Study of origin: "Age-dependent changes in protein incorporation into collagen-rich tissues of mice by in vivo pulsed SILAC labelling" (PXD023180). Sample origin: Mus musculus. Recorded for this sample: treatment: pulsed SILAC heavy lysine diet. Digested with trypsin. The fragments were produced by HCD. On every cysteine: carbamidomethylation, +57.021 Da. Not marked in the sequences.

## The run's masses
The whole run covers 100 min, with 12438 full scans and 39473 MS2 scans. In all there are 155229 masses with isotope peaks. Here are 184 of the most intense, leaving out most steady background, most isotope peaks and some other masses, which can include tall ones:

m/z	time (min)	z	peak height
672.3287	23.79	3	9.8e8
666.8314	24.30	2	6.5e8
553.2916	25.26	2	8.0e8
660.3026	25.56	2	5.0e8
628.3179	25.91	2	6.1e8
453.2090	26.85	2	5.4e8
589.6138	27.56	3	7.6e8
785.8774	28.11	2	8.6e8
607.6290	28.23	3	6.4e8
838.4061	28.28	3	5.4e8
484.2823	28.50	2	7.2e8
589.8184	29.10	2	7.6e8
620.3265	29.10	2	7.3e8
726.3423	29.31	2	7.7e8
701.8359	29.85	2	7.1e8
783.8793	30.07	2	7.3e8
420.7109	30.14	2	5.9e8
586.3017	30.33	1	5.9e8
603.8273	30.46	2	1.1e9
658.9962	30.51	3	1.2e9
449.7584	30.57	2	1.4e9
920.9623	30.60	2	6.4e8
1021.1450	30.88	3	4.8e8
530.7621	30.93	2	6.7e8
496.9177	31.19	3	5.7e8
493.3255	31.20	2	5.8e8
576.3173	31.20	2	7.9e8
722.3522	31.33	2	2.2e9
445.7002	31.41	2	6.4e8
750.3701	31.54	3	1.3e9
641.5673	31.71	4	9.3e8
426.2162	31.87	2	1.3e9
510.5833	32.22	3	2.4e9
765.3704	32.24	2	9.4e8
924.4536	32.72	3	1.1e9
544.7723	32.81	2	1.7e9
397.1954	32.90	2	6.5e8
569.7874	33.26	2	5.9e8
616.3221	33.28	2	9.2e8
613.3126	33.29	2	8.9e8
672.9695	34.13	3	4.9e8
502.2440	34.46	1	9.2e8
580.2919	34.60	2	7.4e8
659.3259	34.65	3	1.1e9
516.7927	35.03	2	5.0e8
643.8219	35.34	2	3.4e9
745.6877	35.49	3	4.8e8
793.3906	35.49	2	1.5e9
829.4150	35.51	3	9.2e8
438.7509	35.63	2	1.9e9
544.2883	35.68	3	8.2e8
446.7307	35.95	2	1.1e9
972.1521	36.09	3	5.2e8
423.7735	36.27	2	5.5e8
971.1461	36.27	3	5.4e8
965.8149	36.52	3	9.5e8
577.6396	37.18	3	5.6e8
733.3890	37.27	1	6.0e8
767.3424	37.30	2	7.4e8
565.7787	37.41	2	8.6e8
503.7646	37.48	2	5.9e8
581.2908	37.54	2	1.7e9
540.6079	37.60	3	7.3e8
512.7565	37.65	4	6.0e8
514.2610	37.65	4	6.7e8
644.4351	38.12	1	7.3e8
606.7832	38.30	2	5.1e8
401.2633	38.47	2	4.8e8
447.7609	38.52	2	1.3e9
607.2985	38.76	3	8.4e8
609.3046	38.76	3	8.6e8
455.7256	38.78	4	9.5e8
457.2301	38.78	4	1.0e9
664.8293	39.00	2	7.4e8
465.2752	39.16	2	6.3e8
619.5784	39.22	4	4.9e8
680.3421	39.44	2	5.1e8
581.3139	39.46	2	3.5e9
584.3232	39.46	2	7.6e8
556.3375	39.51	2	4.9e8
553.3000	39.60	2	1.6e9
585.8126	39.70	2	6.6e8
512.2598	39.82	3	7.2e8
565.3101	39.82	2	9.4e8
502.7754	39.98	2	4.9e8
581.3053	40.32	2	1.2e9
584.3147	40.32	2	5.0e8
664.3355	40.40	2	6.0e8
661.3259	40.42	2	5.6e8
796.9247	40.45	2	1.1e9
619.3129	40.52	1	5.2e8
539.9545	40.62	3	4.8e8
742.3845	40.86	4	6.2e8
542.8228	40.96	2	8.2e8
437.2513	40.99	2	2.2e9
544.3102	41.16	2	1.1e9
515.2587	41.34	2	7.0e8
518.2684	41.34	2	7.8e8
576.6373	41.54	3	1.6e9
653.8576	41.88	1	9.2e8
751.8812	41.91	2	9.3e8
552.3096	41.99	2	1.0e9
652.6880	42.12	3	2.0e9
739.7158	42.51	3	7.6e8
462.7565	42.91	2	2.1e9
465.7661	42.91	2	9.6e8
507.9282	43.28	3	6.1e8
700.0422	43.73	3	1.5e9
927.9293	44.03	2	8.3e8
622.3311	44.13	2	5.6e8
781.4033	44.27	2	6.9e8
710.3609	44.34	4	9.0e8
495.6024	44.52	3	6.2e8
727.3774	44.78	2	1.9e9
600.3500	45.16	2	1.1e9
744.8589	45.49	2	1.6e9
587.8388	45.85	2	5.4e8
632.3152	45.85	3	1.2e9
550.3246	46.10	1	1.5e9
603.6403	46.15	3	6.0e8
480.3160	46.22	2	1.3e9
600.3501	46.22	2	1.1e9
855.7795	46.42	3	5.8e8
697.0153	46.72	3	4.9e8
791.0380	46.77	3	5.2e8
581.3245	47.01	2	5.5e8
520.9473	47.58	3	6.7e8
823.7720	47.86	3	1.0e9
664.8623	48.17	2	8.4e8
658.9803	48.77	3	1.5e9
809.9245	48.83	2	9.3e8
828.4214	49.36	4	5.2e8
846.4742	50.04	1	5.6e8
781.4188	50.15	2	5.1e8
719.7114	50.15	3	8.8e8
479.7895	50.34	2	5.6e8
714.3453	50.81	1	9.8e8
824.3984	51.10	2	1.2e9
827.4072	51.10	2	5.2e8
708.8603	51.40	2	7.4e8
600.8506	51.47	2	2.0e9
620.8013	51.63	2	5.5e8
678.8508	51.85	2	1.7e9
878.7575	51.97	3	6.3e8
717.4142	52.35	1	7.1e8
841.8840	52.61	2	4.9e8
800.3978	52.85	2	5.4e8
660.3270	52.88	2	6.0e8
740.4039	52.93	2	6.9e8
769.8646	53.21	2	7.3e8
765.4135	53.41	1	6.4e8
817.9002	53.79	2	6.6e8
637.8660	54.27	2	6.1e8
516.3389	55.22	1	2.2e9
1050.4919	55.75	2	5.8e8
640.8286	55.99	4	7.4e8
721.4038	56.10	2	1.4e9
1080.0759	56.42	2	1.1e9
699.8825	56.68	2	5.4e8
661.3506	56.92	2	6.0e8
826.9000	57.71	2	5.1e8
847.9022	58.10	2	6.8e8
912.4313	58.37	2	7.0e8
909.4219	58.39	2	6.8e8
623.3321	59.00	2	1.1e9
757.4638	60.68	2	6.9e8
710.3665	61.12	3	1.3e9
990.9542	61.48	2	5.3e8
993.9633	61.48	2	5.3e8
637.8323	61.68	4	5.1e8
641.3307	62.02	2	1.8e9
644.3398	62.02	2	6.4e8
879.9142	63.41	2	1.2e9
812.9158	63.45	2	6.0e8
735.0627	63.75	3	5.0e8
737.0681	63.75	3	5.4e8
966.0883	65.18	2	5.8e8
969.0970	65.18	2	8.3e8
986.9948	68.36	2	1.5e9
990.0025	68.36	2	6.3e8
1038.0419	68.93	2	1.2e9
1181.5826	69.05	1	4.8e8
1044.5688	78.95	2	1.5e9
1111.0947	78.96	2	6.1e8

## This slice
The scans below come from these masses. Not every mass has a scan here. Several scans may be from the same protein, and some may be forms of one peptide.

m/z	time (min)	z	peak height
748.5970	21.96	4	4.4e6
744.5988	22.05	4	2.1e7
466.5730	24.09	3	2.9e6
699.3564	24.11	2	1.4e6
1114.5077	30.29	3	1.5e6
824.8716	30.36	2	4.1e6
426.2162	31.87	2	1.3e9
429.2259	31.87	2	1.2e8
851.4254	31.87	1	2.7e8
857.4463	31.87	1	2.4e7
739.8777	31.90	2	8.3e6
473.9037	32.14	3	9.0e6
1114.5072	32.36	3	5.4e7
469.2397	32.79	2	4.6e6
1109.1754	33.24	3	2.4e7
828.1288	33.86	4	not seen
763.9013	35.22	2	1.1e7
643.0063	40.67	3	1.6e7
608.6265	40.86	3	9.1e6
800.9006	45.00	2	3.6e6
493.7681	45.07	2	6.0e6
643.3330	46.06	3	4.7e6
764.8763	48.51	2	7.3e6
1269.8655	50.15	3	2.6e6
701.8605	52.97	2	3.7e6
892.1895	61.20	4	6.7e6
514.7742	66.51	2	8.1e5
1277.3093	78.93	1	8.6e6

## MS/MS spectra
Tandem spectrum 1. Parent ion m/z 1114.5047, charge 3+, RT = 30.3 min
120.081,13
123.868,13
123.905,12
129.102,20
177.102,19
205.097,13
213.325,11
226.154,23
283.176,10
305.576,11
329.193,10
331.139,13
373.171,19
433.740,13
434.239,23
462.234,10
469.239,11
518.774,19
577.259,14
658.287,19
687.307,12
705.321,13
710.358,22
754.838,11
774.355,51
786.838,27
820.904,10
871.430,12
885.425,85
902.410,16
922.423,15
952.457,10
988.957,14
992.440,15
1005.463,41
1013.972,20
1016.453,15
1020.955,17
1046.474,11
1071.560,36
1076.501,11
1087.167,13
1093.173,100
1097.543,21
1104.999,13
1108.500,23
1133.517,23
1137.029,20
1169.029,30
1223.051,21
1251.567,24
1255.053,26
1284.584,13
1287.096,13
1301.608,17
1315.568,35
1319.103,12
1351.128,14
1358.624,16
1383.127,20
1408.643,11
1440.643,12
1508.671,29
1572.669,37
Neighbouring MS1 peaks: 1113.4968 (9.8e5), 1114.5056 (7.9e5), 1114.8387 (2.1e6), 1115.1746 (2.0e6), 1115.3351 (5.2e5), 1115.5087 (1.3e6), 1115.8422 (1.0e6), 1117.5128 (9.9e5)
Candidate sequences:
* GFSGLDGAKGDAGPAGPKGEP[+15.9949]GSP[+15.9949]GENGAP[+15.9949]GQM[+15.9949]GPR (confidence 0.35)
What each peak is:
- imm F, 120.081
- a2, 177.102
- b2, 205.097
- PK internal, 226.154
- GPK internal, 283.176
- y3, 329.193
- b4-H2O, 331.139
- SGLD internal, 373.171
- a5, 434.239
- b5, 462.234
- b6, 577.259
- y13++, 658.287
- b8-H2O, 687.307
- b8, 705.321
- y7-CH4SO, 710.358
- y16-CH4SO++, 754.838
- y7, 774.355
- y16++, 786.838
- b19++, 820.904
- b20++, 885.425
- y9, 902.410
- y10-CH4SO, 952.457
- y21-CH4SO++, 988.957
- y20++, 992.440
- b11, 1005.463
- b23++, 1013.972
- y10, 1016.453
- y21++, 1020.955
- y34+++, 1046.474
- b12, 1076.501
- precursor-CH4SO+++, 1093.173
- y23++, 1104.999
- precursor-H2O+++, 1108.500
- b13, 1133.517
- y25-CH4SO++, 1137.029
- y25++, 1169.029
- y27-CH4SO++, 1223.051
- y13-CH4SO, 1251.567
- y27++, 1255.053
- b29++, 1284.584
- y28-CH4SO++, 1287.096
- b15, 1301.608
- y13, 1315.568
- y28++, 1319.103
- y30-CH4SO++, 1351.128
- b16, 1358.624
- y30++, 1383.127
- y31-CH4SO++, 1408.643
- y31++, 1440.643
- y16-CH4SO, 1508.671
- y16, 1572.669

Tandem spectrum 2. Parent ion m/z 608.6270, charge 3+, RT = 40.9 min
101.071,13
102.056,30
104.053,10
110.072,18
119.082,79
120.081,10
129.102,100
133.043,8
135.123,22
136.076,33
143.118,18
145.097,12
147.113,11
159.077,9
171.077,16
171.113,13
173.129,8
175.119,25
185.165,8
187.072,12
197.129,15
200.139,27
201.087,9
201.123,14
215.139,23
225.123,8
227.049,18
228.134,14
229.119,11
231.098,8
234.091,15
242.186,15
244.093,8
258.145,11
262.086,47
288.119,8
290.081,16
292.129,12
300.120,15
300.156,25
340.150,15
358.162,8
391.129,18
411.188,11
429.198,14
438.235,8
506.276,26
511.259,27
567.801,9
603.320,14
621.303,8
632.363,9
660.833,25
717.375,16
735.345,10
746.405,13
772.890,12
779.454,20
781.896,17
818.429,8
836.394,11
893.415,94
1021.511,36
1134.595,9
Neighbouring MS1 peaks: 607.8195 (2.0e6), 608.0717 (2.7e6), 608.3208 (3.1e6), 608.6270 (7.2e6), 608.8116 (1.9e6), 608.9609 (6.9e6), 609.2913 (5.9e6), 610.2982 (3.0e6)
Candidate sequences:
* TCEIDALKGTNDSLMR (confidence 0.99)
What each peak is:
- imm E, 102.056
- imm M, 104.053
- imm C(cam), 133.043
- y1, 175.119
- a2, 234.091
- b2, 262.086
- IDA internal, 300.156
- EID-H2O internal, 340.150
- EID internal, 358.162
- b3, 391.129
- EIDA internal, 429.198
- y4, 506.276
- y9++, 511.259
- y10++, 567.801
- y11++, 603.320
- y5, 621.303
- y12++, 660.833
- y13++, 717.375
- y6, 735.345
- y14-H2O++, 772.890
- y14++, 781.896
- y7, 836.394
- y8, 893.415
- y9, 1021.511
- y10, 1134.595

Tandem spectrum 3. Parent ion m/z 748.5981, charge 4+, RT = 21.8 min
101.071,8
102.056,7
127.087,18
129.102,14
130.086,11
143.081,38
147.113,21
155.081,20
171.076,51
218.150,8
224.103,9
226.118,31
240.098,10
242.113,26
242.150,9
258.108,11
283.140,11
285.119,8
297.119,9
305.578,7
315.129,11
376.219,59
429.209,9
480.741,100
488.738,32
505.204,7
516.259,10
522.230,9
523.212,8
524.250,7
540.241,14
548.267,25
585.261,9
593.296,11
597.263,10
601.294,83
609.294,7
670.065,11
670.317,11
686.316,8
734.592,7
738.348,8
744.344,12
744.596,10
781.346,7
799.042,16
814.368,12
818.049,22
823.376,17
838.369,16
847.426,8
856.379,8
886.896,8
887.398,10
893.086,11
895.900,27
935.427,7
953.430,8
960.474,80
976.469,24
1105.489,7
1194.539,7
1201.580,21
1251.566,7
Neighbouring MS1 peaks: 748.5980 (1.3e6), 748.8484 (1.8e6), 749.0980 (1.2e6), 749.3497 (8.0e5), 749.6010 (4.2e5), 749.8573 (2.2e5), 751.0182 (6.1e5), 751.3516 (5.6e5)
Candidate sequences:
* GP[+15.9949]SGPQGPSGPP[+15.9949]GP[+15.9949]KGNSGEP[+15.9949]GAP[+15.9949]GNKGDTGAK (confidence 0.55)
* GP[+15.9949]SGPQGPSGP[+15.9949]P[+15.9949]GPKGNSGEP[+15.9949]GAP[+15.9949]GNKGDTGAK (confidence 0.10)
Too few site-determining ions to place the modification firmly.
What each peak is for the first candidate:
- imm Q, 101.071
- imm E, 102.056
- GP-CO internal, 127.087
- y1-H2O, 129.102
- y1-NH3, 130.086
- a2, 143.081
- y1, 147.113
- GP internal, 155.081
- b2, 171.076
- y2, 218.150
- SGP-H2O internal, 224.103
- PQ internal, 226.118
- b3-H2O, 240.098
- SGP internal, 242.113
- P[+15.9949]K internal, 242.150
- b3, 258.108
- GPQ internal, 283.140
- P[+15.9949]GN internal, 285.119
- b4-H2O, 297.119
- b4, 315.129
- y4, 376.219
- y10++, 480.741
- y11++, 516.259
- b6-H2O, 522.230
- b6-NH3, 523.212
- b6, 540.241
- y6, 548.267
- P[+15.9949]GNKGD internal, 585.261
- b7, 597.263
- y13++, 601.294
- y22+++, 686.316
- precursor-NH3++++, 744.344
- precursor-NH3++++ isotope, 744.596
- b9, 781.346
- y26+++, 799.042
- y18-H2O++, 814.368
- y27+++, 818.049
- y18++, 823.376
- b10, 838.369
- y9, 847.426
- b20-H2O++, 886.896
- b20-H2O++ isotope, 887.398
- y29+++, 893.086
- b20++, 895.900
- b11, 935.427
- y10, 960.474
- b13, 1105.489
- y13, 1201.580

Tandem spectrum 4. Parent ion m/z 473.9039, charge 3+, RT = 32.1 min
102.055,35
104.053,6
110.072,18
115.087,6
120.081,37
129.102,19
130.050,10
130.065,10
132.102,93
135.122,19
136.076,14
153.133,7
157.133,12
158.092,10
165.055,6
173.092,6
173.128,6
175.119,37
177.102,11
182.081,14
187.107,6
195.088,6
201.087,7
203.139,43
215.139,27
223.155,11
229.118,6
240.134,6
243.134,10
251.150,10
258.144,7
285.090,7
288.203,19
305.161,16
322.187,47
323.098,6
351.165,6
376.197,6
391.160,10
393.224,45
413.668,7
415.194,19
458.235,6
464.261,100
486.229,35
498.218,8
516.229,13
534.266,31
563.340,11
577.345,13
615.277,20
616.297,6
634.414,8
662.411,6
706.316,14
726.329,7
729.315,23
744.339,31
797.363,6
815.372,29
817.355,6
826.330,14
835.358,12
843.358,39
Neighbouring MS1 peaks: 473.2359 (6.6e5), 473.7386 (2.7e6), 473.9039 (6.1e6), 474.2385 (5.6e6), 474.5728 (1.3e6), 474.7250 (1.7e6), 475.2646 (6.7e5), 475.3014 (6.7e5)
Candidate sequences:
* REEAENNLAAFR (confidence 0.99)
What each peak is:
- imm E, 102.055
- imm F, 120.081
- y1-NH3, 158.092
- EA-CO internal, 173.092
- y1, 175.119
- EA internal, 201.087
- y2-NH3, 305.161
- y2, 322.187
- y3-NH3, 376.197
- y3, 393.224
- b7-NH3++, 413.668
- b3, 415.194
- a4, 458.235
- y4, 464.261
- b4, 486.229
- y5, 577.345
- b5, 615.277
- b6, 729.315
- b7-NH3, 826.330
- b7, 843.358

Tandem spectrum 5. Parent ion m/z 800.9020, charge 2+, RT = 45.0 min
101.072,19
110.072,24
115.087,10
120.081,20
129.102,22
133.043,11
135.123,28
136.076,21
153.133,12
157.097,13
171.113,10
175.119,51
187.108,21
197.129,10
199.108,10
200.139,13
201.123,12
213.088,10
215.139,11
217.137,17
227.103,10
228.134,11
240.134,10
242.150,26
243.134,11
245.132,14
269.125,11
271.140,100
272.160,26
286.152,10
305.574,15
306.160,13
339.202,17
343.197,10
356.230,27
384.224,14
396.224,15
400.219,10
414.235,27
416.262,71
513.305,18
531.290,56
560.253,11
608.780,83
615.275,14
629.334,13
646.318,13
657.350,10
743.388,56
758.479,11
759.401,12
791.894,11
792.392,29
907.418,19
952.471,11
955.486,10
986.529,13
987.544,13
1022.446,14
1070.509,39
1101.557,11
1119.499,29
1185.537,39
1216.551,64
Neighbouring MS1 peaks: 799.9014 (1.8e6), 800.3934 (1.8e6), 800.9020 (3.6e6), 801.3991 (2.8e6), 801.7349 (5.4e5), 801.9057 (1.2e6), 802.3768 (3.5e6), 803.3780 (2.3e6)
Candidate sequences:
* DVERDNLIDDLQR (confidence 0.99)
What each peak is:
- imm Q, 101.072
- y1, 175.119
- a2, 187.108
- y2-NH3, 286.152
- y3, 416.262
- y4, 531.290
- b5, 615.275
- y10++, 629.334
- y5, 646.318
- y12++, 743.388
- y6, 759.401
- precursor-H2O++, 791.894
- precursor-NH3++, 792.392
- b8, 955.486
- y8, 986.529
- b9, 1070.509
- y9, 1101.557
- b10, 1185.537

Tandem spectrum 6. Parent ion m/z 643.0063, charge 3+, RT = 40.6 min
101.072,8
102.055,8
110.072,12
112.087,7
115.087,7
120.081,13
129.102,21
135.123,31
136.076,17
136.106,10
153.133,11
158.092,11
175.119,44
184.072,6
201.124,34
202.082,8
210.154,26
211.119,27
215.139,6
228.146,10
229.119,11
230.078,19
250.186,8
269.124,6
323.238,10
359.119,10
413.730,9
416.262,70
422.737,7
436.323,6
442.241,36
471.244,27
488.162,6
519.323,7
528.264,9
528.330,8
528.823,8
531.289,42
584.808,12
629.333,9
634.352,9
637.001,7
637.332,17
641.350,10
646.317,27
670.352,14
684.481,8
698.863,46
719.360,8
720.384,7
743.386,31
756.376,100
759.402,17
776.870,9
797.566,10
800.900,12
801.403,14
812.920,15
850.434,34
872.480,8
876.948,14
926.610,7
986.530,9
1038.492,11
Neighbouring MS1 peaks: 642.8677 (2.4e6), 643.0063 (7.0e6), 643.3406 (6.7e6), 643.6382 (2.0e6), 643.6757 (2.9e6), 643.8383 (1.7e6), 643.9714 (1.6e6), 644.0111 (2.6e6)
Against scan 5, this peptide measures about 326.21 Da heavier. The peaks in common include scan 5's y1, y3, y4, y5, y6, y8, y10++ and y12++.
Candidate sequences:
* ARVDVERDNLIDDLQR (confidence 0.99)
What each peak is:
- imm Q, 101.072
- imm E, 102.055
- imm R-NH3, 112.087
- y1-NH3, 158.092
- y1, 175.119
- VE-CO internal, 201.124
- DN-CO internal, 202.082
- b2-NH3, 211.119
- b2, 228.146
- VE internal, 229.119
- DN internal, 230.078
- b7++, 413.730
- y3, 416.262
- b4, 442.241
- b8++, 471.244
- b9++, 528.264
- y4, 531.289
- b10++, 584.808
- y10++, 629.333
- precursor-H2O+++, 637.001
- precursor-NH3+++, 637.332
- b11++, 641.350
- y5, 646.317
- b6, 670.352
- b12++, 698.863
- y12++, 743.386
- b13++, 756.376
- y6, 759.402
- y13++, 800.900
- y13++ isotope, 801.403
- b14++, 812.920
- y14++, 850.434
- y7, 872.480
- b15++, 876.948
- y8, 986.530
- b9-NH3, 1038.492

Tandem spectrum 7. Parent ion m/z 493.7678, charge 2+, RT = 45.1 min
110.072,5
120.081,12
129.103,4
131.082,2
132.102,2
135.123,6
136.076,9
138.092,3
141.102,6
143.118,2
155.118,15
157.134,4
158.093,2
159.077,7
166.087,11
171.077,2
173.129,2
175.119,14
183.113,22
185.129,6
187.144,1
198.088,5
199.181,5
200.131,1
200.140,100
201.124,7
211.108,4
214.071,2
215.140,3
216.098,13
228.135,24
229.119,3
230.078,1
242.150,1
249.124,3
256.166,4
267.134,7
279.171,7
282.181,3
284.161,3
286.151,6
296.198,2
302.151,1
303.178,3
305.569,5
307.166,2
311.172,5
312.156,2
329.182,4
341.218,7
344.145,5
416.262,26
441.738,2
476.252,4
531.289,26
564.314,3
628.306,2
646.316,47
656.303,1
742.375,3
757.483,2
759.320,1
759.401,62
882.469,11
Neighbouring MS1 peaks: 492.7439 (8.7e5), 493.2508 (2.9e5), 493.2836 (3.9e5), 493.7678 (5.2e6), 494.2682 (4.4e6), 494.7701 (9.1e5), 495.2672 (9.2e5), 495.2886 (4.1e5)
Compared with scan 5, this peptide measures about 614.27 Da lighter. Recurring here: that scan's y1, y3, y4, y5 and y6. Moved by the same mass: scan 5's b8 to 341.218 (b3 here).
Candidate sequences:
* NLIDDLQR (confidence 0.99)
What each peak is:
- y1-NH3, 158.093
- y1, 175.119
- a2, 200.140
- ID-CO internal, 201.124
- b2-NH3, 211.108
- b2, 228.135
- ID internal, 229.119
- LQ internal, 242.150
- y2-NH3, 286.151
- y2, 303.178
- b3, 341.218
- IDD internal, 344.145
- y3, 416.262
- y4, 531.289
- y5-H2O, 628.306
- y5, 646.316
- y6-NH3, 742.375
- y6, 759.401

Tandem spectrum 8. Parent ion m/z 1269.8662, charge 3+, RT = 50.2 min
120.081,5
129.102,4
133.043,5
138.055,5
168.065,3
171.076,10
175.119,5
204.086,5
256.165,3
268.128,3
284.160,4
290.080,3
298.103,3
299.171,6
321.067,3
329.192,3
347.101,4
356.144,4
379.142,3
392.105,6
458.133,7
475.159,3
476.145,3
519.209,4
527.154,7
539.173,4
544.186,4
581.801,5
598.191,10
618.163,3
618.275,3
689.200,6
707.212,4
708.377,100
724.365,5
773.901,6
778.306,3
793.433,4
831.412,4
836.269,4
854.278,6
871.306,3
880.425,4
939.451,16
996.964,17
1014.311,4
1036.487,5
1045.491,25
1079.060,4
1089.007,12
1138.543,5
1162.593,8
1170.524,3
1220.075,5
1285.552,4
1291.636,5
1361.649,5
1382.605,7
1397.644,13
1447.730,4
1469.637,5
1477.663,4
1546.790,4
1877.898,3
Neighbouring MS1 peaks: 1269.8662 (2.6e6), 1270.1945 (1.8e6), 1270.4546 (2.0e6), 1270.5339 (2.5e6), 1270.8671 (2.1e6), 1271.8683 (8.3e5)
Candidate sequences:
* EGECCAFCPEEYVSPN[+0.9840]SEDVGVEGPKGDPGPQGPR (confidence 0.99)
What each peak is:
- imm F, 120.081
- imm C(cam), 133.043
- y1, 175.119
- VGV internal, 256.165
- VSP internal, 284.160
- EC internal, 290.080
- b3-H2O, 298.103
- CC internal, 321.067
- y3, 329.192
- GEC internal, 347.101
- PEE internal, 356.144
- CAF internal, 379.142
- CCA internal, 392.105
- b4-H2O, 458.133
- b4, 476.145
- PEEY internal, 519.209
- CCAF internal, 539.173
- PN[+0.9840]SED internal, 544.186
- y12++, 581.801
- b5-H2O, 618.163
- PEEYV internal, 618.275
- b6-H2O, 689.200
- b6, 707.212
- y7, 708.377
- y15++, 724.365
- y16++, 773.901
- y17++, 831.412
- b7-H2O, 836.269
- b7, 854.278
- y9, 880.425
- y19++, 939.451
- y20++, 996.964
- b8, 1014.311
- y21-H2O++, 1036.487
- y21++, 1045.491
- y22++, 1089.007
- y23++, 1138.543
- y12, 1162.593
- y24++, 1220.075
- y13, 1291.636
- y27++, 1397.644
- y15, 1447.730
- y28++, 1477.663
- y16, 1546.790
- y19, 1877.898

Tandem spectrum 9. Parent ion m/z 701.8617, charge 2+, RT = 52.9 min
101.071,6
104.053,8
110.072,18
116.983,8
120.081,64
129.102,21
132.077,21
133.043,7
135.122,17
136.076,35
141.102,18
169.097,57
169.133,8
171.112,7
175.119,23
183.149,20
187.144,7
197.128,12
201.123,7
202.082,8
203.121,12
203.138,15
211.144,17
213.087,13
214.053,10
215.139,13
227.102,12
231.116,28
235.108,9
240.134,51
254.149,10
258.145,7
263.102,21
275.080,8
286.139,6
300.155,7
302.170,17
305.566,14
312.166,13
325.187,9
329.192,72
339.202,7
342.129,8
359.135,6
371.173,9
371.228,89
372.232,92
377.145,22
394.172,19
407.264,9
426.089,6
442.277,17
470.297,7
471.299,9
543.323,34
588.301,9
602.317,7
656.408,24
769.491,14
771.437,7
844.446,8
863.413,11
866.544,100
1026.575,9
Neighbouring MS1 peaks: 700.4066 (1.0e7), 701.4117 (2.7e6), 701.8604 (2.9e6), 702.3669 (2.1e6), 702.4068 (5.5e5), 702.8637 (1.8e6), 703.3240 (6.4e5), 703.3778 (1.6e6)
Candidate sequences:
* FDNCPLLTIPGR (confidence 0.99)
What each peak is:
- imm F, 120.081
- imm C(cam), 133.043
- y1, 175.119
- a2, 235.108
- b2, 263.102
- y3-NH3, 312.166
- y3, 329.192
- b3-H2O, 359.135
- CPL internal, 371.173
- b3, 377.145
- y4, 442.277
- y5, 543.323
- y6, 656.408
- y7, 769.491
- y8, 866.544
- y9, 1026.575

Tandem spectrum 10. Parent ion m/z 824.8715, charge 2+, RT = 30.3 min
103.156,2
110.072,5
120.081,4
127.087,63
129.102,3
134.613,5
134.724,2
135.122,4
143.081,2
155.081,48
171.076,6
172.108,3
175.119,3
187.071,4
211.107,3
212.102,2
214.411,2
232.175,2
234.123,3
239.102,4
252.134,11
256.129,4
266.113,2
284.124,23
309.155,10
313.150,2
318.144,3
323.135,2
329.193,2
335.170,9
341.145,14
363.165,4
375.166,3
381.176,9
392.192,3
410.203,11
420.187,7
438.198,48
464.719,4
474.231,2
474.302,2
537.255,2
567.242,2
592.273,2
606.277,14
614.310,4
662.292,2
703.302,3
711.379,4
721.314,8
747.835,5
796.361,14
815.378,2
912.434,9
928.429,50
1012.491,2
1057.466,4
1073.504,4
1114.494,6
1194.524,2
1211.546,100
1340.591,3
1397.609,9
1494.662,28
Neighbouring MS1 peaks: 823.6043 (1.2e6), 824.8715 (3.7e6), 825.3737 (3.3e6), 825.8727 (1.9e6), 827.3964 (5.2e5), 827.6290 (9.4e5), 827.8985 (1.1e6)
Candidate sequences:
* GPPGEPGEP[+15.9949]GGSGPMGPR (confidence 0.99)
What each peak is:
- a2, 127.087
- P[+15.9949]G-CO internal, 143.081
- b2, 155.081
- P[+15.9949]G internal, 171.076
- y1, 175.119
- GE internal, 187.071
- b3-H2O, 234.123
- b3, 252.134
- PGE-H2O internal, 266.113
- PGE internal, 284.124
- b4, 309.155
- y3, 329.193
- GEPG internal, 341.145
- PPGE internal, 381.176
- a5, 410.203
- b5-H2O, 420.187
- b5, 438.198
- y10++, 464.719
- PGEPGE internal, 567.242
- b7, 592.273
- y13++, 606.277
- y6, 614.310
- b8-H2O, 703.302
- b8, 721.314
- y16++, 747.835
- y17++, 796.361
- y9, 815.378
- y10, 928.429
- y11, 1057.466
- y12, 1114.494
- y13-NH3, 1194.524
- y13, 1211.546
- y14, 1340.591
- y15, 1397.609
- y16, 1494.662

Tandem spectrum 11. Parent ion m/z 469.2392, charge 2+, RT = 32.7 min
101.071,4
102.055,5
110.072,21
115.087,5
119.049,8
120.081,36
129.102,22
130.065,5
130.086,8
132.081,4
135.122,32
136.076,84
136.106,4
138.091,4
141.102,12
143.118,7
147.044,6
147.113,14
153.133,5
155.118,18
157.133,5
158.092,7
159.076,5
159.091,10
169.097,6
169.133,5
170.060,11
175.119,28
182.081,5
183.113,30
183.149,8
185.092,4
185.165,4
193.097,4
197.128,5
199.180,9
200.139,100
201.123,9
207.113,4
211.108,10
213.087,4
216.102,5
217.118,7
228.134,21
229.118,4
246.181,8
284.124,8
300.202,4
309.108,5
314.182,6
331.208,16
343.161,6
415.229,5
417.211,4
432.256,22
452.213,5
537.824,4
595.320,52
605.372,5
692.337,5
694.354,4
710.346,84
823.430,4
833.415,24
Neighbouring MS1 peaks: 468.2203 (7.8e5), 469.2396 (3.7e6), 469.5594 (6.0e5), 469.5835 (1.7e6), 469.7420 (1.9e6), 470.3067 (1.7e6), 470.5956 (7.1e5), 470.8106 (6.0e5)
Candidate sequences:
* NLDYTGVR (confidence 0.99)
What each peak is:
- imm Y, 136.076
- y1-NH3, 158.092
- TG internal, 159.076
- y1, 175.119
- a2, 200.139
- LD-CO internal, 201.123
- b2-NH3, 211.108
- b2, 228.134
- LD internal, 229.118
- y3-NH3, 314.182
- y3, 331.208
- b3, 343.161
- y4-NH3, 415.229
- y4, 432.256
- y5, 595.320
- y6-H2O, 692.337
- y6, 710.346
- y7, 823.430

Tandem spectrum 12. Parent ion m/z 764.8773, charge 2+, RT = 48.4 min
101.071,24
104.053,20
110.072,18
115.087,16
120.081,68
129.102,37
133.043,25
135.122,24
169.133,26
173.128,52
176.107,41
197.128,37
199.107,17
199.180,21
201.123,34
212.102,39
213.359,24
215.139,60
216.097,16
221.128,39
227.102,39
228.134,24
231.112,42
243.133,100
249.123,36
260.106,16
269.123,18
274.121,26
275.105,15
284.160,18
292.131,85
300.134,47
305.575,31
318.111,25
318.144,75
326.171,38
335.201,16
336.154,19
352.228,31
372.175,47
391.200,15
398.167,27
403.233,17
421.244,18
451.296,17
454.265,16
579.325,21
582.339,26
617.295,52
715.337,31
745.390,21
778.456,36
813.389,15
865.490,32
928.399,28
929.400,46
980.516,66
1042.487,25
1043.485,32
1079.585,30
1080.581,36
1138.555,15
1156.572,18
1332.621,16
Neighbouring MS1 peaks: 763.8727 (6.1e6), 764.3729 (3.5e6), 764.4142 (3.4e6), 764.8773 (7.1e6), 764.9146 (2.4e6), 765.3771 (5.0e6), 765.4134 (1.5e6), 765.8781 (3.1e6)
Candidate sequences:
* VPNGETWKPEVCL (confidence 0.90)
What each peak is:
- imm C(cam), 133.043
- a2, 169.133
- b2, 197.128
- y2-H2O, 274.121
- y2, 292.131
- y3, 391.200
- y5, 617.295
- y12++, 715.337
- y6, 745.390
- b10, 1138.555
- y11, 1332.621

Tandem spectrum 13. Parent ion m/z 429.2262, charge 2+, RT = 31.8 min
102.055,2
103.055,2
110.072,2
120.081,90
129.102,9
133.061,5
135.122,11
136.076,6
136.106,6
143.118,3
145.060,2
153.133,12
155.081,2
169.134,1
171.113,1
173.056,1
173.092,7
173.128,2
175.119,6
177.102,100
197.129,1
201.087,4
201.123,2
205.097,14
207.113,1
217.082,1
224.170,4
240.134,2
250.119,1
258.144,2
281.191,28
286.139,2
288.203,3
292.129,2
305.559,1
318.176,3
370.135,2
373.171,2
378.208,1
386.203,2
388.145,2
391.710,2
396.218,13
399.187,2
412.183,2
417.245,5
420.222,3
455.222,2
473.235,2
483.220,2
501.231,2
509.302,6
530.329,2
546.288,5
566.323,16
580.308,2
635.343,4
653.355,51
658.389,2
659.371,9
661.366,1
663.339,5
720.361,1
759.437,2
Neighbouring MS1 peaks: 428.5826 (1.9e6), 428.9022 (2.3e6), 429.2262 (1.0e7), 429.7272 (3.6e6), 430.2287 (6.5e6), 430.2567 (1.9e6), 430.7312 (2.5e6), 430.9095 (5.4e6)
Candidate sequences:
* GFSGLDGAK[+6.0201] (confidence 0.99)
What each peak is:
- imm F, 120.081
- y1-H2O, 135.122
- y1-NH3, 136.106
- GL-CO internal, 143.118
- SG internal, 145.060
- y1, 153.133
- GL internal, 171.113
- DG internal, 173.056
- a2, 177.102
- b2, 205.097
- y2, 224.170
- SGL-H2O internal, 240.134
- SGL internal, 258.144
- y3, 281.191
- GLD internal, 286.139
- b3, 292.129
- y7-H2O++, 318.176
- SGLD internal, 373.171
- y4-H2O, 378.208
- y8-H2O++, 391.710
- y4, 396.218
- precursor-H2O++, 420.222
- y5, 509.302
- y6, 566.323
- y7-H2O, 635.343
- y7, 653.355

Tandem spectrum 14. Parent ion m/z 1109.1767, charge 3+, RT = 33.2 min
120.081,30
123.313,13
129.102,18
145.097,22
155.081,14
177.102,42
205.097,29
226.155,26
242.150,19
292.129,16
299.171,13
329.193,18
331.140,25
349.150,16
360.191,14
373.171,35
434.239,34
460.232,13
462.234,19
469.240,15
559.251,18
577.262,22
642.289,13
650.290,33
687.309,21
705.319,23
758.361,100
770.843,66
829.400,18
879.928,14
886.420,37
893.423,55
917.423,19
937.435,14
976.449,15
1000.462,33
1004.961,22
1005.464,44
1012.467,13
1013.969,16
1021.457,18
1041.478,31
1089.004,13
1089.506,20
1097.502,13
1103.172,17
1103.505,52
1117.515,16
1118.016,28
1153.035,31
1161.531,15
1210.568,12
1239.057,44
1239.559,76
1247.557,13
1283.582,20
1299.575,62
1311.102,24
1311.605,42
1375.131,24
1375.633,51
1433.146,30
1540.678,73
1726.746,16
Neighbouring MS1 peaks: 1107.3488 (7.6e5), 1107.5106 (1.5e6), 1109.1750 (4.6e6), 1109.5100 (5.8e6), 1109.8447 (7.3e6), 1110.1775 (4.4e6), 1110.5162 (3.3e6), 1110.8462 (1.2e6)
Candidate sequences: not identified

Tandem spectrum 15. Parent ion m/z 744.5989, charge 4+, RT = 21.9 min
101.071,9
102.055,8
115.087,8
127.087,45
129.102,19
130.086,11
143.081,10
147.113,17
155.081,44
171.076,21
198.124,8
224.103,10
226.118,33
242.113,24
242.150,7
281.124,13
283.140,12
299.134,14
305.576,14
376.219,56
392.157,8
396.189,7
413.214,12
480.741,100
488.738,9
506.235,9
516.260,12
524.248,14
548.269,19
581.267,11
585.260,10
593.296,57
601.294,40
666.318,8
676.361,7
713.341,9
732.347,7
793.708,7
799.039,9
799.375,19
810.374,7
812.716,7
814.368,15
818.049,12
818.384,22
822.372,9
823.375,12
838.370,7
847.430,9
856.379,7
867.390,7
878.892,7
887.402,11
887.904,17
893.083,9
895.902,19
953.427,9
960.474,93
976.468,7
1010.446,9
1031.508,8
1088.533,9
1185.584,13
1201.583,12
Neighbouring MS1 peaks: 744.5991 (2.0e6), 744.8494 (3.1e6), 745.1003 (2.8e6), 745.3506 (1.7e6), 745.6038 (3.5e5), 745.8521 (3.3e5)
Candidate sequences:
* GPSGPQGP[+15.9949]SGPP[+15.9949]GPKGNSGEP[+15.9949]GAP[+15.9949]GNKGDTGAK (confidence 0.25)
* GPSGPQGPSGP[+15.9949]P[+15.9949]GPKGNSGEP[+15.9949]GAP[+15.9949]GNKGDTGAK (confidence 0.20)
* GPSGPQGPSGPP[+15.9949]GP[+15.9949]KGNSGEP[+15.9949]GAP[+15.9949]GNKGDTGAK (confidence 0.20)
Too few site-determining ions to place the modification firmly.
What each peak is for the first candidate:
- imm Q, 101.071
- imm E, 102.055
- a2, 127.087
- y1-H2O, 129.102
- y1-NH3, 130.086
- GP[+15.9949]-CO internal, 143.081
- y1, 147.113
- b2, 155.081
- GP[+15.9949] internal, 171.076
- PQ-CO internal, 198.124
- b3-H2O, 224.103
- PQ internal, 226.118
- b3, 242.113
- b4-H2O, 281.124
- GPQ internal, 283.140
- b4, 299.134
- y4, 376.219
- b5, 396.189
- P[+15.9949]GNK internal, 413.214
- y10++, 480.741
- b6-H2O, 506.235
- y11++, 516.260
- b6, 524.248
- y6, 548.269
- b7, 581.267
- P[+15.9949]GNKGD internal, 585.260
- y13++, 601.294
- y7, 676.361
- y23+++, 713.341
- y24+++, 732.347
- y26+++, 799.039
- y26+++ isotope, 799.375
- a10, 810.374
- b19-H2O++, 814.368
- y27+++, 818.049
- y27+++ isotope, 818.384
- b19++, 823.375
- b10, 838.370
- y9, 847.430
- b29+++, 867.390
- b20-H2O++, 878.892
- b20++, 887.904
- y29+++, 893.083
- y10, 960.474
- y11, 1031.508
- y12, 1088.533
- y13, 1201.583

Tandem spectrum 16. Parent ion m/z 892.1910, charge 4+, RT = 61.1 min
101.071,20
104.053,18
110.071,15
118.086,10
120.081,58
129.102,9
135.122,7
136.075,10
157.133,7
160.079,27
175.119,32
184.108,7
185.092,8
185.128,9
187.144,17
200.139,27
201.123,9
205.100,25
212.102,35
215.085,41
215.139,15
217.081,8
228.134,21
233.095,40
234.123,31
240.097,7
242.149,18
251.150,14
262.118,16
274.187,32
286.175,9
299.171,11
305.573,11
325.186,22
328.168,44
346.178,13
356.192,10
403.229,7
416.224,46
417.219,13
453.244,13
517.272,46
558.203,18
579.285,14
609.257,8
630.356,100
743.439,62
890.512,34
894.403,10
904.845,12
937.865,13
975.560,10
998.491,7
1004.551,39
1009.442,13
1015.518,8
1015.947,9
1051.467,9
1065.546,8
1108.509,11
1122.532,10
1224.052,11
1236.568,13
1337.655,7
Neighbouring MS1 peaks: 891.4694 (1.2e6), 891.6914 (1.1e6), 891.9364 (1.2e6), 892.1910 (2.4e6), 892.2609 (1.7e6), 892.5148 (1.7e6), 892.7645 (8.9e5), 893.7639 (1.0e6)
Candidate sequences: no reliable match

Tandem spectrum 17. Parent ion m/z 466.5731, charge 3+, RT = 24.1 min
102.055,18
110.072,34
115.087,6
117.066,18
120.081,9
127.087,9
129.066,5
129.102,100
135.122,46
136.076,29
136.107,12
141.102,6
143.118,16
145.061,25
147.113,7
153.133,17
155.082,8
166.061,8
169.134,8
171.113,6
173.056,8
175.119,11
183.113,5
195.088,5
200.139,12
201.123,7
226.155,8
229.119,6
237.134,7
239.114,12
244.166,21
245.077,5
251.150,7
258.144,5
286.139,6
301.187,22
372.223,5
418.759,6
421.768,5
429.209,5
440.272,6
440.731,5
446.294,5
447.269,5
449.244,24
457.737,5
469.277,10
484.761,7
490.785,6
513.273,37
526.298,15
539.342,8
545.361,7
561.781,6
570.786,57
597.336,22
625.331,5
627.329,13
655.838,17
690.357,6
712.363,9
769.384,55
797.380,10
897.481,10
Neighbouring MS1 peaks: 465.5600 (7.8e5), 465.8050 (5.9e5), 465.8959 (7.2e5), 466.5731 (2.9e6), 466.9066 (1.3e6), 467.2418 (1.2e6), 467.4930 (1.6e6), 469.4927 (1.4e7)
Candidate sequences:
* SGLDGAKGDAGPAGPK (confidence 0.99)
What each peak is:
- a2, 117.066
- GP-CO internal, 127.087
- GA internal, 129.066
- y1-H2O, 129.102
- GL-CO internal, 143.118
- b2, 145.061
- y1, 147.113
- GP internal, 155.082
- GL internal, 171.113
- DG internal, 173.056
- AK internal, 200.139
- LD-CO internal, 201.123
- y2-H2O, 226.155
- LD internal, 229.119
- y2, 244.166
- b3, 258.144
- GLD internal, 286.139
- y3, 301.187
- y4, 372.223
- y10-NH3++, 440.731
- y10++, 449.244
- y5, 469.277
- y11++, 484.761
- y12++, 513.273
- y6, 526.298
- y13-H2O++, 561.781
- y13++, 570.786
- y7, 597.336
- y14++, 627.329
- y15++, 655.838
- y8, 712.363
- y9, 769.384
- y10, 897.481

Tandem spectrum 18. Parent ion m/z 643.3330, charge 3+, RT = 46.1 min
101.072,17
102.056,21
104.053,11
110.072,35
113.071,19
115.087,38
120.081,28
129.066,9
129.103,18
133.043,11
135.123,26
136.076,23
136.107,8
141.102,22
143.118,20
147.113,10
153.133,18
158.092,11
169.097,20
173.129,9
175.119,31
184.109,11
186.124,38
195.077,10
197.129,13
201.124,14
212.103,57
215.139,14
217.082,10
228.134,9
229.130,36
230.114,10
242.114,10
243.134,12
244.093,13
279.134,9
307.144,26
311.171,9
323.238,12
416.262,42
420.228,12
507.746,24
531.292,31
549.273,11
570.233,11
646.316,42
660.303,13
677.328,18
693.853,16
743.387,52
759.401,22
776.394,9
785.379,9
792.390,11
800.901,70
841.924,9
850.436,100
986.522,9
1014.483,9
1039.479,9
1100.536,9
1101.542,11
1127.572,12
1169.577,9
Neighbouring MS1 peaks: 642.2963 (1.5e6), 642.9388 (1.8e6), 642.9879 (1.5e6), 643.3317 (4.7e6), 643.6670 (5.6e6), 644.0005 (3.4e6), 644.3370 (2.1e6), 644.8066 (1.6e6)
Relative to scan 6, the neutral mass is about 0.98 Da heavier. Recurring here: that scan's y3, y4, y5, y6, y8, y12++, y13++ and y14++. Moved by the same mass: that scan's b2 to 229.130.
Candidate sequences:
* AR[+0.9840]VDVERDNLIDDLQR (confidence 0.90)
What each peak is:
- imm Q, 101.072
- imm E, 102.056
- y1-NH3, 158.092
- y1, 175.119
- b2-NH3, 212.103
- NL internal, 228.134
- b2, 229.130
- b3-NH3, 311.171
- y3, 416.262
- y4, 531.292
- y5, 646.316
- y11++, 693.853
- y12++, 743.387
- y6, 759.401
- y13-NH3++, 792.390
- y13++, 800.901
- y14-NH3++, 841.924
- y14++, 850.436
- y8, 986.522
- b9-NH3, 1039.479

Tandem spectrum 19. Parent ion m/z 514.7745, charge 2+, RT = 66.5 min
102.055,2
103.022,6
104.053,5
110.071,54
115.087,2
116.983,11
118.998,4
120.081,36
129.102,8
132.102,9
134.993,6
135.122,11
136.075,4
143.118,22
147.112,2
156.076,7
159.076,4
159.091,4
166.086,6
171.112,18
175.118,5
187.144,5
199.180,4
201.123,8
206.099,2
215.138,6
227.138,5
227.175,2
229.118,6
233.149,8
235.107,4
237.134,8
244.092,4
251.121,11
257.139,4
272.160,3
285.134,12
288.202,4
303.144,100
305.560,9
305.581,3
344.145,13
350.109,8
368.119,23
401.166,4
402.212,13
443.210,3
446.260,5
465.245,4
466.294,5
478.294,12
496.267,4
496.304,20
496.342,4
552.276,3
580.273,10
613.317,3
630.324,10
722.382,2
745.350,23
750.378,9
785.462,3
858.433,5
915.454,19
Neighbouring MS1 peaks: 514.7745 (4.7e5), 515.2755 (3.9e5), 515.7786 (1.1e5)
Candidate sequences:
* LGIDDLVHF (confidence 0.99)
What each peak is:
- imm H, 110.071
- imm F, 120.081
- a2, 143.118
- y1, 166.086
- b2, 171.112
- ID-CO internal, 201.123
- ID internal, 229.118
- VH internal, 237.134
- y2-H2O, 285.134
- y2, 303.144
- IDD internal, 344.145
- GIDD internal, 401.166
- y3, 402.212
- DDLV internal, 443.210
- DLVH internal, 465.245
- y5, 630.324
- y6, 745.350
- y7, 858.433
- y8, 915.454

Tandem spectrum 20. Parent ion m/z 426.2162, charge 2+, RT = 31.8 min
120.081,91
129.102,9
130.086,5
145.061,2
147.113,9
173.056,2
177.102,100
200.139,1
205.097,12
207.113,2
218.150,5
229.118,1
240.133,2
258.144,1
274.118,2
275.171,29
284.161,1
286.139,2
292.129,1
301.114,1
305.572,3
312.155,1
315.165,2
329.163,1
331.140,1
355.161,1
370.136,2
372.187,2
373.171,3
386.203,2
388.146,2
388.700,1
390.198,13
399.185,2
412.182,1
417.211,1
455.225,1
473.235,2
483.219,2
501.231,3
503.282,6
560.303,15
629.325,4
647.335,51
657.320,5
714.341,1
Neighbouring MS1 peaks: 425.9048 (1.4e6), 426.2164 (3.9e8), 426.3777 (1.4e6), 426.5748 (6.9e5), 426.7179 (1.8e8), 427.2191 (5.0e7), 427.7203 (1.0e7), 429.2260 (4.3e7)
Relative to scan 13, this peptide measures about 6.02 Da lighter. The peaks in common include that scan's b2 and b3. Moved by the same mass: scan 13's y1 to 147.113, y2 to 218.150, y3 to 275.171, y4 to 390.198, y5 to 503.282.
Candidate sequences:
* GFSGLDGAK (confidence 0.99)
What each peak is:
- imm F, 120.081
- y1-H2O, 129.102
- y1-NH3, 130.086
- SG internal, 145.061
- y1, 147.113
- DG internal, 173.056
- a2, 177.102
- y2-H2O, 200.139
- b2, 205.097
- y2, 218.150
- LD internal, 229.118
- y3-NH3, 258.144
- b3-H2O, 274.118
- y3, 275.171
- GLD internal, 286.139
- b3, 292.129
- y7-H2O++, 315.165
- b4-H2O, 331.140
- y4-H2O, 372.187
- y4-NH3, 373.171
- y8-H2O++, 388.700
- y4, 390.198
- precursor-H2O++, 417.211
- y5, 503.282
- y6, 560.303
- y7-H2O, 629.325
- y7, 647.335

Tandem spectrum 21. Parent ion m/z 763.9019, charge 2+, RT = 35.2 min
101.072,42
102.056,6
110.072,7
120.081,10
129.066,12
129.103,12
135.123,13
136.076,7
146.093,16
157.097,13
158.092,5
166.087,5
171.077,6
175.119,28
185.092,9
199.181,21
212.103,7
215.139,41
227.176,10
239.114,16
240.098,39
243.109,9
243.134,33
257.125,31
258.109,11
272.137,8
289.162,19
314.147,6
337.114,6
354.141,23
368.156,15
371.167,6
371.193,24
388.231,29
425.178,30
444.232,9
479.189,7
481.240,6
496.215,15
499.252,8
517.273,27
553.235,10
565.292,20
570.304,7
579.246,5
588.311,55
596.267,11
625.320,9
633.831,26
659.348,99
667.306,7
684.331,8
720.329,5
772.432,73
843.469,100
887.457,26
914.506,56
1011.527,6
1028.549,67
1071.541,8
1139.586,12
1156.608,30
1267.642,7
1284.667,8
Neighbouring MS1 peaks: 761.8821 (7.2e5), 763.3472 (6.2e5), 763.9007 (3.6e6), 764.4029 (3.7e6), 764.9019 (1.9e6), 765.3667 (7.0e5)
Candidate sequences:
* LEQQNAALAAEVNR (confidence 0.99)
What each peak is:
- imm Q, 101.072
- imm E, 102.056
- y1-NH3, 158.092
- y1, 175.119
- a2, 215.139
- EQ-H2O internal, 240.098
- QN internal, 243.109
- b2, 243.134
- QQ internal, 257.125
- EQ internal, 258.109
- y2-NH3, 272.137
- y2, 289.162
- QNA internal, 314.147
- QQN internal, 371.167
- b3, 371.193
- y3, 388.231
- b4-H2O, 481.240
- b4, 499.252
- y4, 517.273
- y5-H2O, 570.304
- y5, 588.311
- b5-NH3, 596.267
- y12-H2O++, 633.831
- y6, 659.348
- b6-NH3, 667.306
- b6, 684.331
- y7, 772.432
- y8, 843.469
- y9, 914.506
- y10-NH3, 1011.527
- y10, 1028.549
- y11, 1156.608
- y12-NH3, 1267.642
- y12, 1284.667

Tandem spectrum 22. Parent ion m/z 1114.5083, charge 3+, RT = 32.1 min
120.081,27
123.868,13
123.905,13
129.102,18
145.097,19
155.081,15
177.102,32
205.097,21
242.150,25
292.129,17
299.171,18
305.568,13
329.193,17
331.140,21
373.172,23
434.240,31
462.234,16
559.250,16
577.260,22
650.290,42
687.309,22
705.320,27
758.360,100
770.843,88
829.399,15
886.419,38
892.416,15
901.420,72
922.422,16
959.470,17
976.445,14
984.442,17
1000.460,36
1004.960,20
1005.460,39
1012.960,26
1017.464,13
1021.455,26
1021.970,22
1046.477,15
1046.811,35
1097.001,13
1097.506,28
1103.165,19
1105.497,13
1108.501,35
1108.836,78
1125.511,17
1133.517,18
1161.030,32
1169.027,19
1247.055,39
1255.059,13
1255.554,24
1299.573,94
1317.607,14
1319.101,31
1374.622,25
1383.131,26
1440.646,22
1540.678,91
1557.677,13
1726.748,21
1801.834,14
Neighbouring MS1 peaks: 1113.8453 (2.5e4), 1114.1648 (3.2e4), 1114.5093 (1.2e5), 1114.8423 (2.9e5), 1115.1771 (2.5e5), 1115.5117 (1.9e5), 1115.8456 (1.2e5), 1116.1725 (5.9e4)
Candidate sequences:
* GFSGLDGAKGDAGP[+15.9949]AGP[+15.9949]KGEPGSP[+15.9949]GENGAP[+15.9949]GQMGPR (confidence 0.45)
What each peak is:
- imm F, 120.081
- PG internal, 155.081
- a2, 177.102
- b2, 205.097
- P[+15.9949]K internal, 242.150
- b3, 292.129
- GP[+15.9949]K internal, 299.171
- y3, 329.193
- b4-H2O, 331.140
- SGLD internal, 373.172
- a5, 434.240
- b5, 462.234
- b6-H2O, 559.250
- b6, 577.260
- y13++, 650.290
- b8-H2O, 687.309
- b8, 705.320
- y7, 758.360
- y16++, 770.843
- y8, 829.399
- y9, 886.419
- b20-H2O++, 892.416
- b20++, 901.420
- y20++, 984.442
- y10, 1000.460
- b11, 1005.460
- y21++, 1012.960
- y33+++, 1017.464
- b23++, 1021.970
- y34+++, 1046.477
- y34+++ isotope, 1046.811
- precursor-H2O+++, 1108.501
- precursor-NH3+++, 1108.836
- b13, 1133.517
- y25++, 1169.027
- y27++, 1255.059
- y27++ isotope, 1255.554
- y13, 1299.573
- b15, 1317.607
- y28++, 1319.101
- b16, 1374.622
- y30++, 1383.131
- y31++, 1440.646
- y16, 1540.678
- y18, 1726.748
- b20, 1801.834

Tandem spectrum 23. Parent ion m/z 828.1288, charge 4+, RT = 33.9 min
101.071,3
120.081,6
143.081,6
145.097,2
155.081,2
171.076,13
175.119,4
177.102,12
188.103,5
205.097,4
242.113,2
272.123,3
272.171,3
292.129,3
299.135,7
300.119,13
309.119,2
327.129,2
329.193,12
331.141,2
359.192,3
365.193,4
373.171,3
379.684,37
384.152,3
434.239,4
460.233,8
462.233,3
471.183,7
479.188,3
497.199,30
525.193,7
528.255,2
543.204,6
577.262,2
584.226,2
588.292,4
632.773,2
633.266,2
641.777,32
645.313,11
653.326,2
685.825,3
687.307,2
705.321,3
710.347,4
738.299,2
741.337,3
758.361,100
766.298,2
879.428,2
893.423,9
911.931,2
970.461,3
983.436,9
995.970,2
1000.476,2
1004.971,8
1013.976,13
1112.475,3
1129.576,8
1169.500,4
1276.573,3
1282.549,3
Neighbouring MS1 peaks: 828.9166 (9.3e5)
Candidate sequences:
* GFSGLDGAKGDAGPAGP[+15.9949]KGEPGSPGENGAP[+15.9949]GQMGPR (confidence 0.20)
* GFSGLDGAKGDAGPAGPKGEP[+15.9949]GSPGENGAP[+15.9949]GQMGPR (confidence 0.15)
Too few site-determining ions to place the modification firmly.
What each peak is for the first candidate:
- imm Q, 101.071
- imm F, 120.081
- GP[+15.9949]-CO internal, 143.081
- GP internal, 155.081
- GP[+15.9949] internal, 171.076
- y1, 175.119
- a2, 177.102
- b2, 205.097
- AGP[+15.9949] internal, 242.113
- y2, 272.171
- b3, 292.129
- P[+15.9949]GQ internal, 299.135
- y3, 329.193
- b4-H2O, 331.141
- SGLD internal, 373.171
- y7++, 379.684
- a5, 434.239
- y4, 460.233
- b5, 462.233
- b6, 577.262
- y5, 588.292
- y6, 645.313
- b8-H2O, 687.307
- b8, 705.321
- y7-NH3, 741.337
- y7, 758.361
- b20++, 893.423
- b22++, 970.461
- y10-NH3, 983.436
- b23++, 1013.976
- y11-NH3, 1112.475
- y12-NH3, 1169.500

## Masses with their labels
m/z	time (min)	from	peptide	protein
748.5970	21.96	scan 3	GP[+15.9949]SGPQGPSGPP[+15.9949]GP[+15.9949]KGNSGEP[+15.9949]GAP[+15.9949]GNKGDTGAK (uncertain)	Col1a1, if the peptide is right
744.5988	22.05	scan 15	GPSGPQGP[+15.9949]SGPP[+15.9949]GPKGNSGEP[+15.9949]GAP[+15.9949]GNKGDTGAK (only a guess)	Col1a1, if the peptide is right
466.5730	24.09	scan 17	SGLDGAKGDAGPAGPK	Col1a1
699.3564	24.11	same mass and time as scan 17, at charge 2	SGLDGAKGDAGPAGPK	Col1a1
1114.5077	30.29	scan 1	GFSGLDGAKGDAGPAGPKGEP[+15.9949]GSP[+15.9949]GENGAP[+15.9949]GQM[+15.9949]GPR (only a guess)	Col1a1, if the peptide is right
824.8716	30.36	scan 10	GPPGEPGEP[+15.9949]GGSGPMGPR	Col1a1
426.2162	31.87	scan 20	GFSGLDGAK	Col1a1
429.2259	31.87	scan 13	GFSGLDGAK[+6.0201]	Col1a1
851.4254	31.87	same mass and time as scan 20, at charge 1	GFSGLDGAK	Col1a1
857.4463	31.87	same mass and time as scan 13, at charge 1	GFSGLDGAK[+6.0201]	Col1a1
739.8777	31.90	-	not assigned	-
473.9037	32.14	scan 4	REEAENNLAAFR	Des
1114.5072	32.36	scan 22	GFSGLDGAKGDAGP[+15.9949]AGP[+15.9949]KGEPGSP[+15.9949]GENGAP[+15.9949]GQMGPR (only a guess)	Col1a1, if the peptide is right
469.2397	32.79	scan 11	NLDYTGVR	Fbn2
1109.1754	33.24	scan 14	not assigned	-
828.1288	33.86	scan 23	GFSGLDGAKGDAGPAGP[+15.9949]KGEPGSPGENGAP[+15.9949]GQMGPR (only a guess)	Col1a1, if the peptide is right
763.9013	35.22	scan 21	LEQQNAALAAEVNR	Des
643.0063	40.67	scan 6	ARVDVERDNLIDDLQR	Des
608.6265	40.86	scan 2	TCEIDALKGTNDSLMR	Des
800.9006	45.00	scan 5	DVERDNLIDDLQR	Des
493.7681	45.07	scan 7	NLIDDLQR	Des
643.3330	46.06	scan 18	AR[+0.9840]VDVERDNLIDDLQR	Des
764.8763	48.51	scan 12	VPNGETWKPEVCL	Col1a1
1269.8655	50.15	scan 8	EGECCAFCPEEYVSPN[+0.9840]SEDVGVEGPKGDPGPQGPR	Col1a1
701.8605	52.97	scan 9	FDNCPLLTIPGR	Dhx15
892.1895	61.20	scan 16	not assigned	-
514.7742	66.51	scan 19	LGIDDLVHF	Dhx15
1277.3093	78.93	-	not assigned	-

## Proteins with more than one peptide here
- Scans 2, 4, 5, 6, 7, 18 and 21: 6 peptides of Desmin (Des, P31001). These scans cover residues 128-141, 173-188, 200-211 and 331-346 of its 469 residues.
- Scans 8, 10, 12, 13, 17 and 20: 5 peptides of Collagen alpha-1(I) chain (Col1a1, P11087). These scans cover residues 38-50, 79-113, 192-209 and 258-275 of its 1453 residues. Scans 1, 3, 15, 22 and 23 may belong here too.
- Scans 9 and 19: 2 peptides of ATP-dependent RNA helicase DHX15 (Dhx15, O35286). These scans cover residues 304-315 and 517-525 of its 795 residues.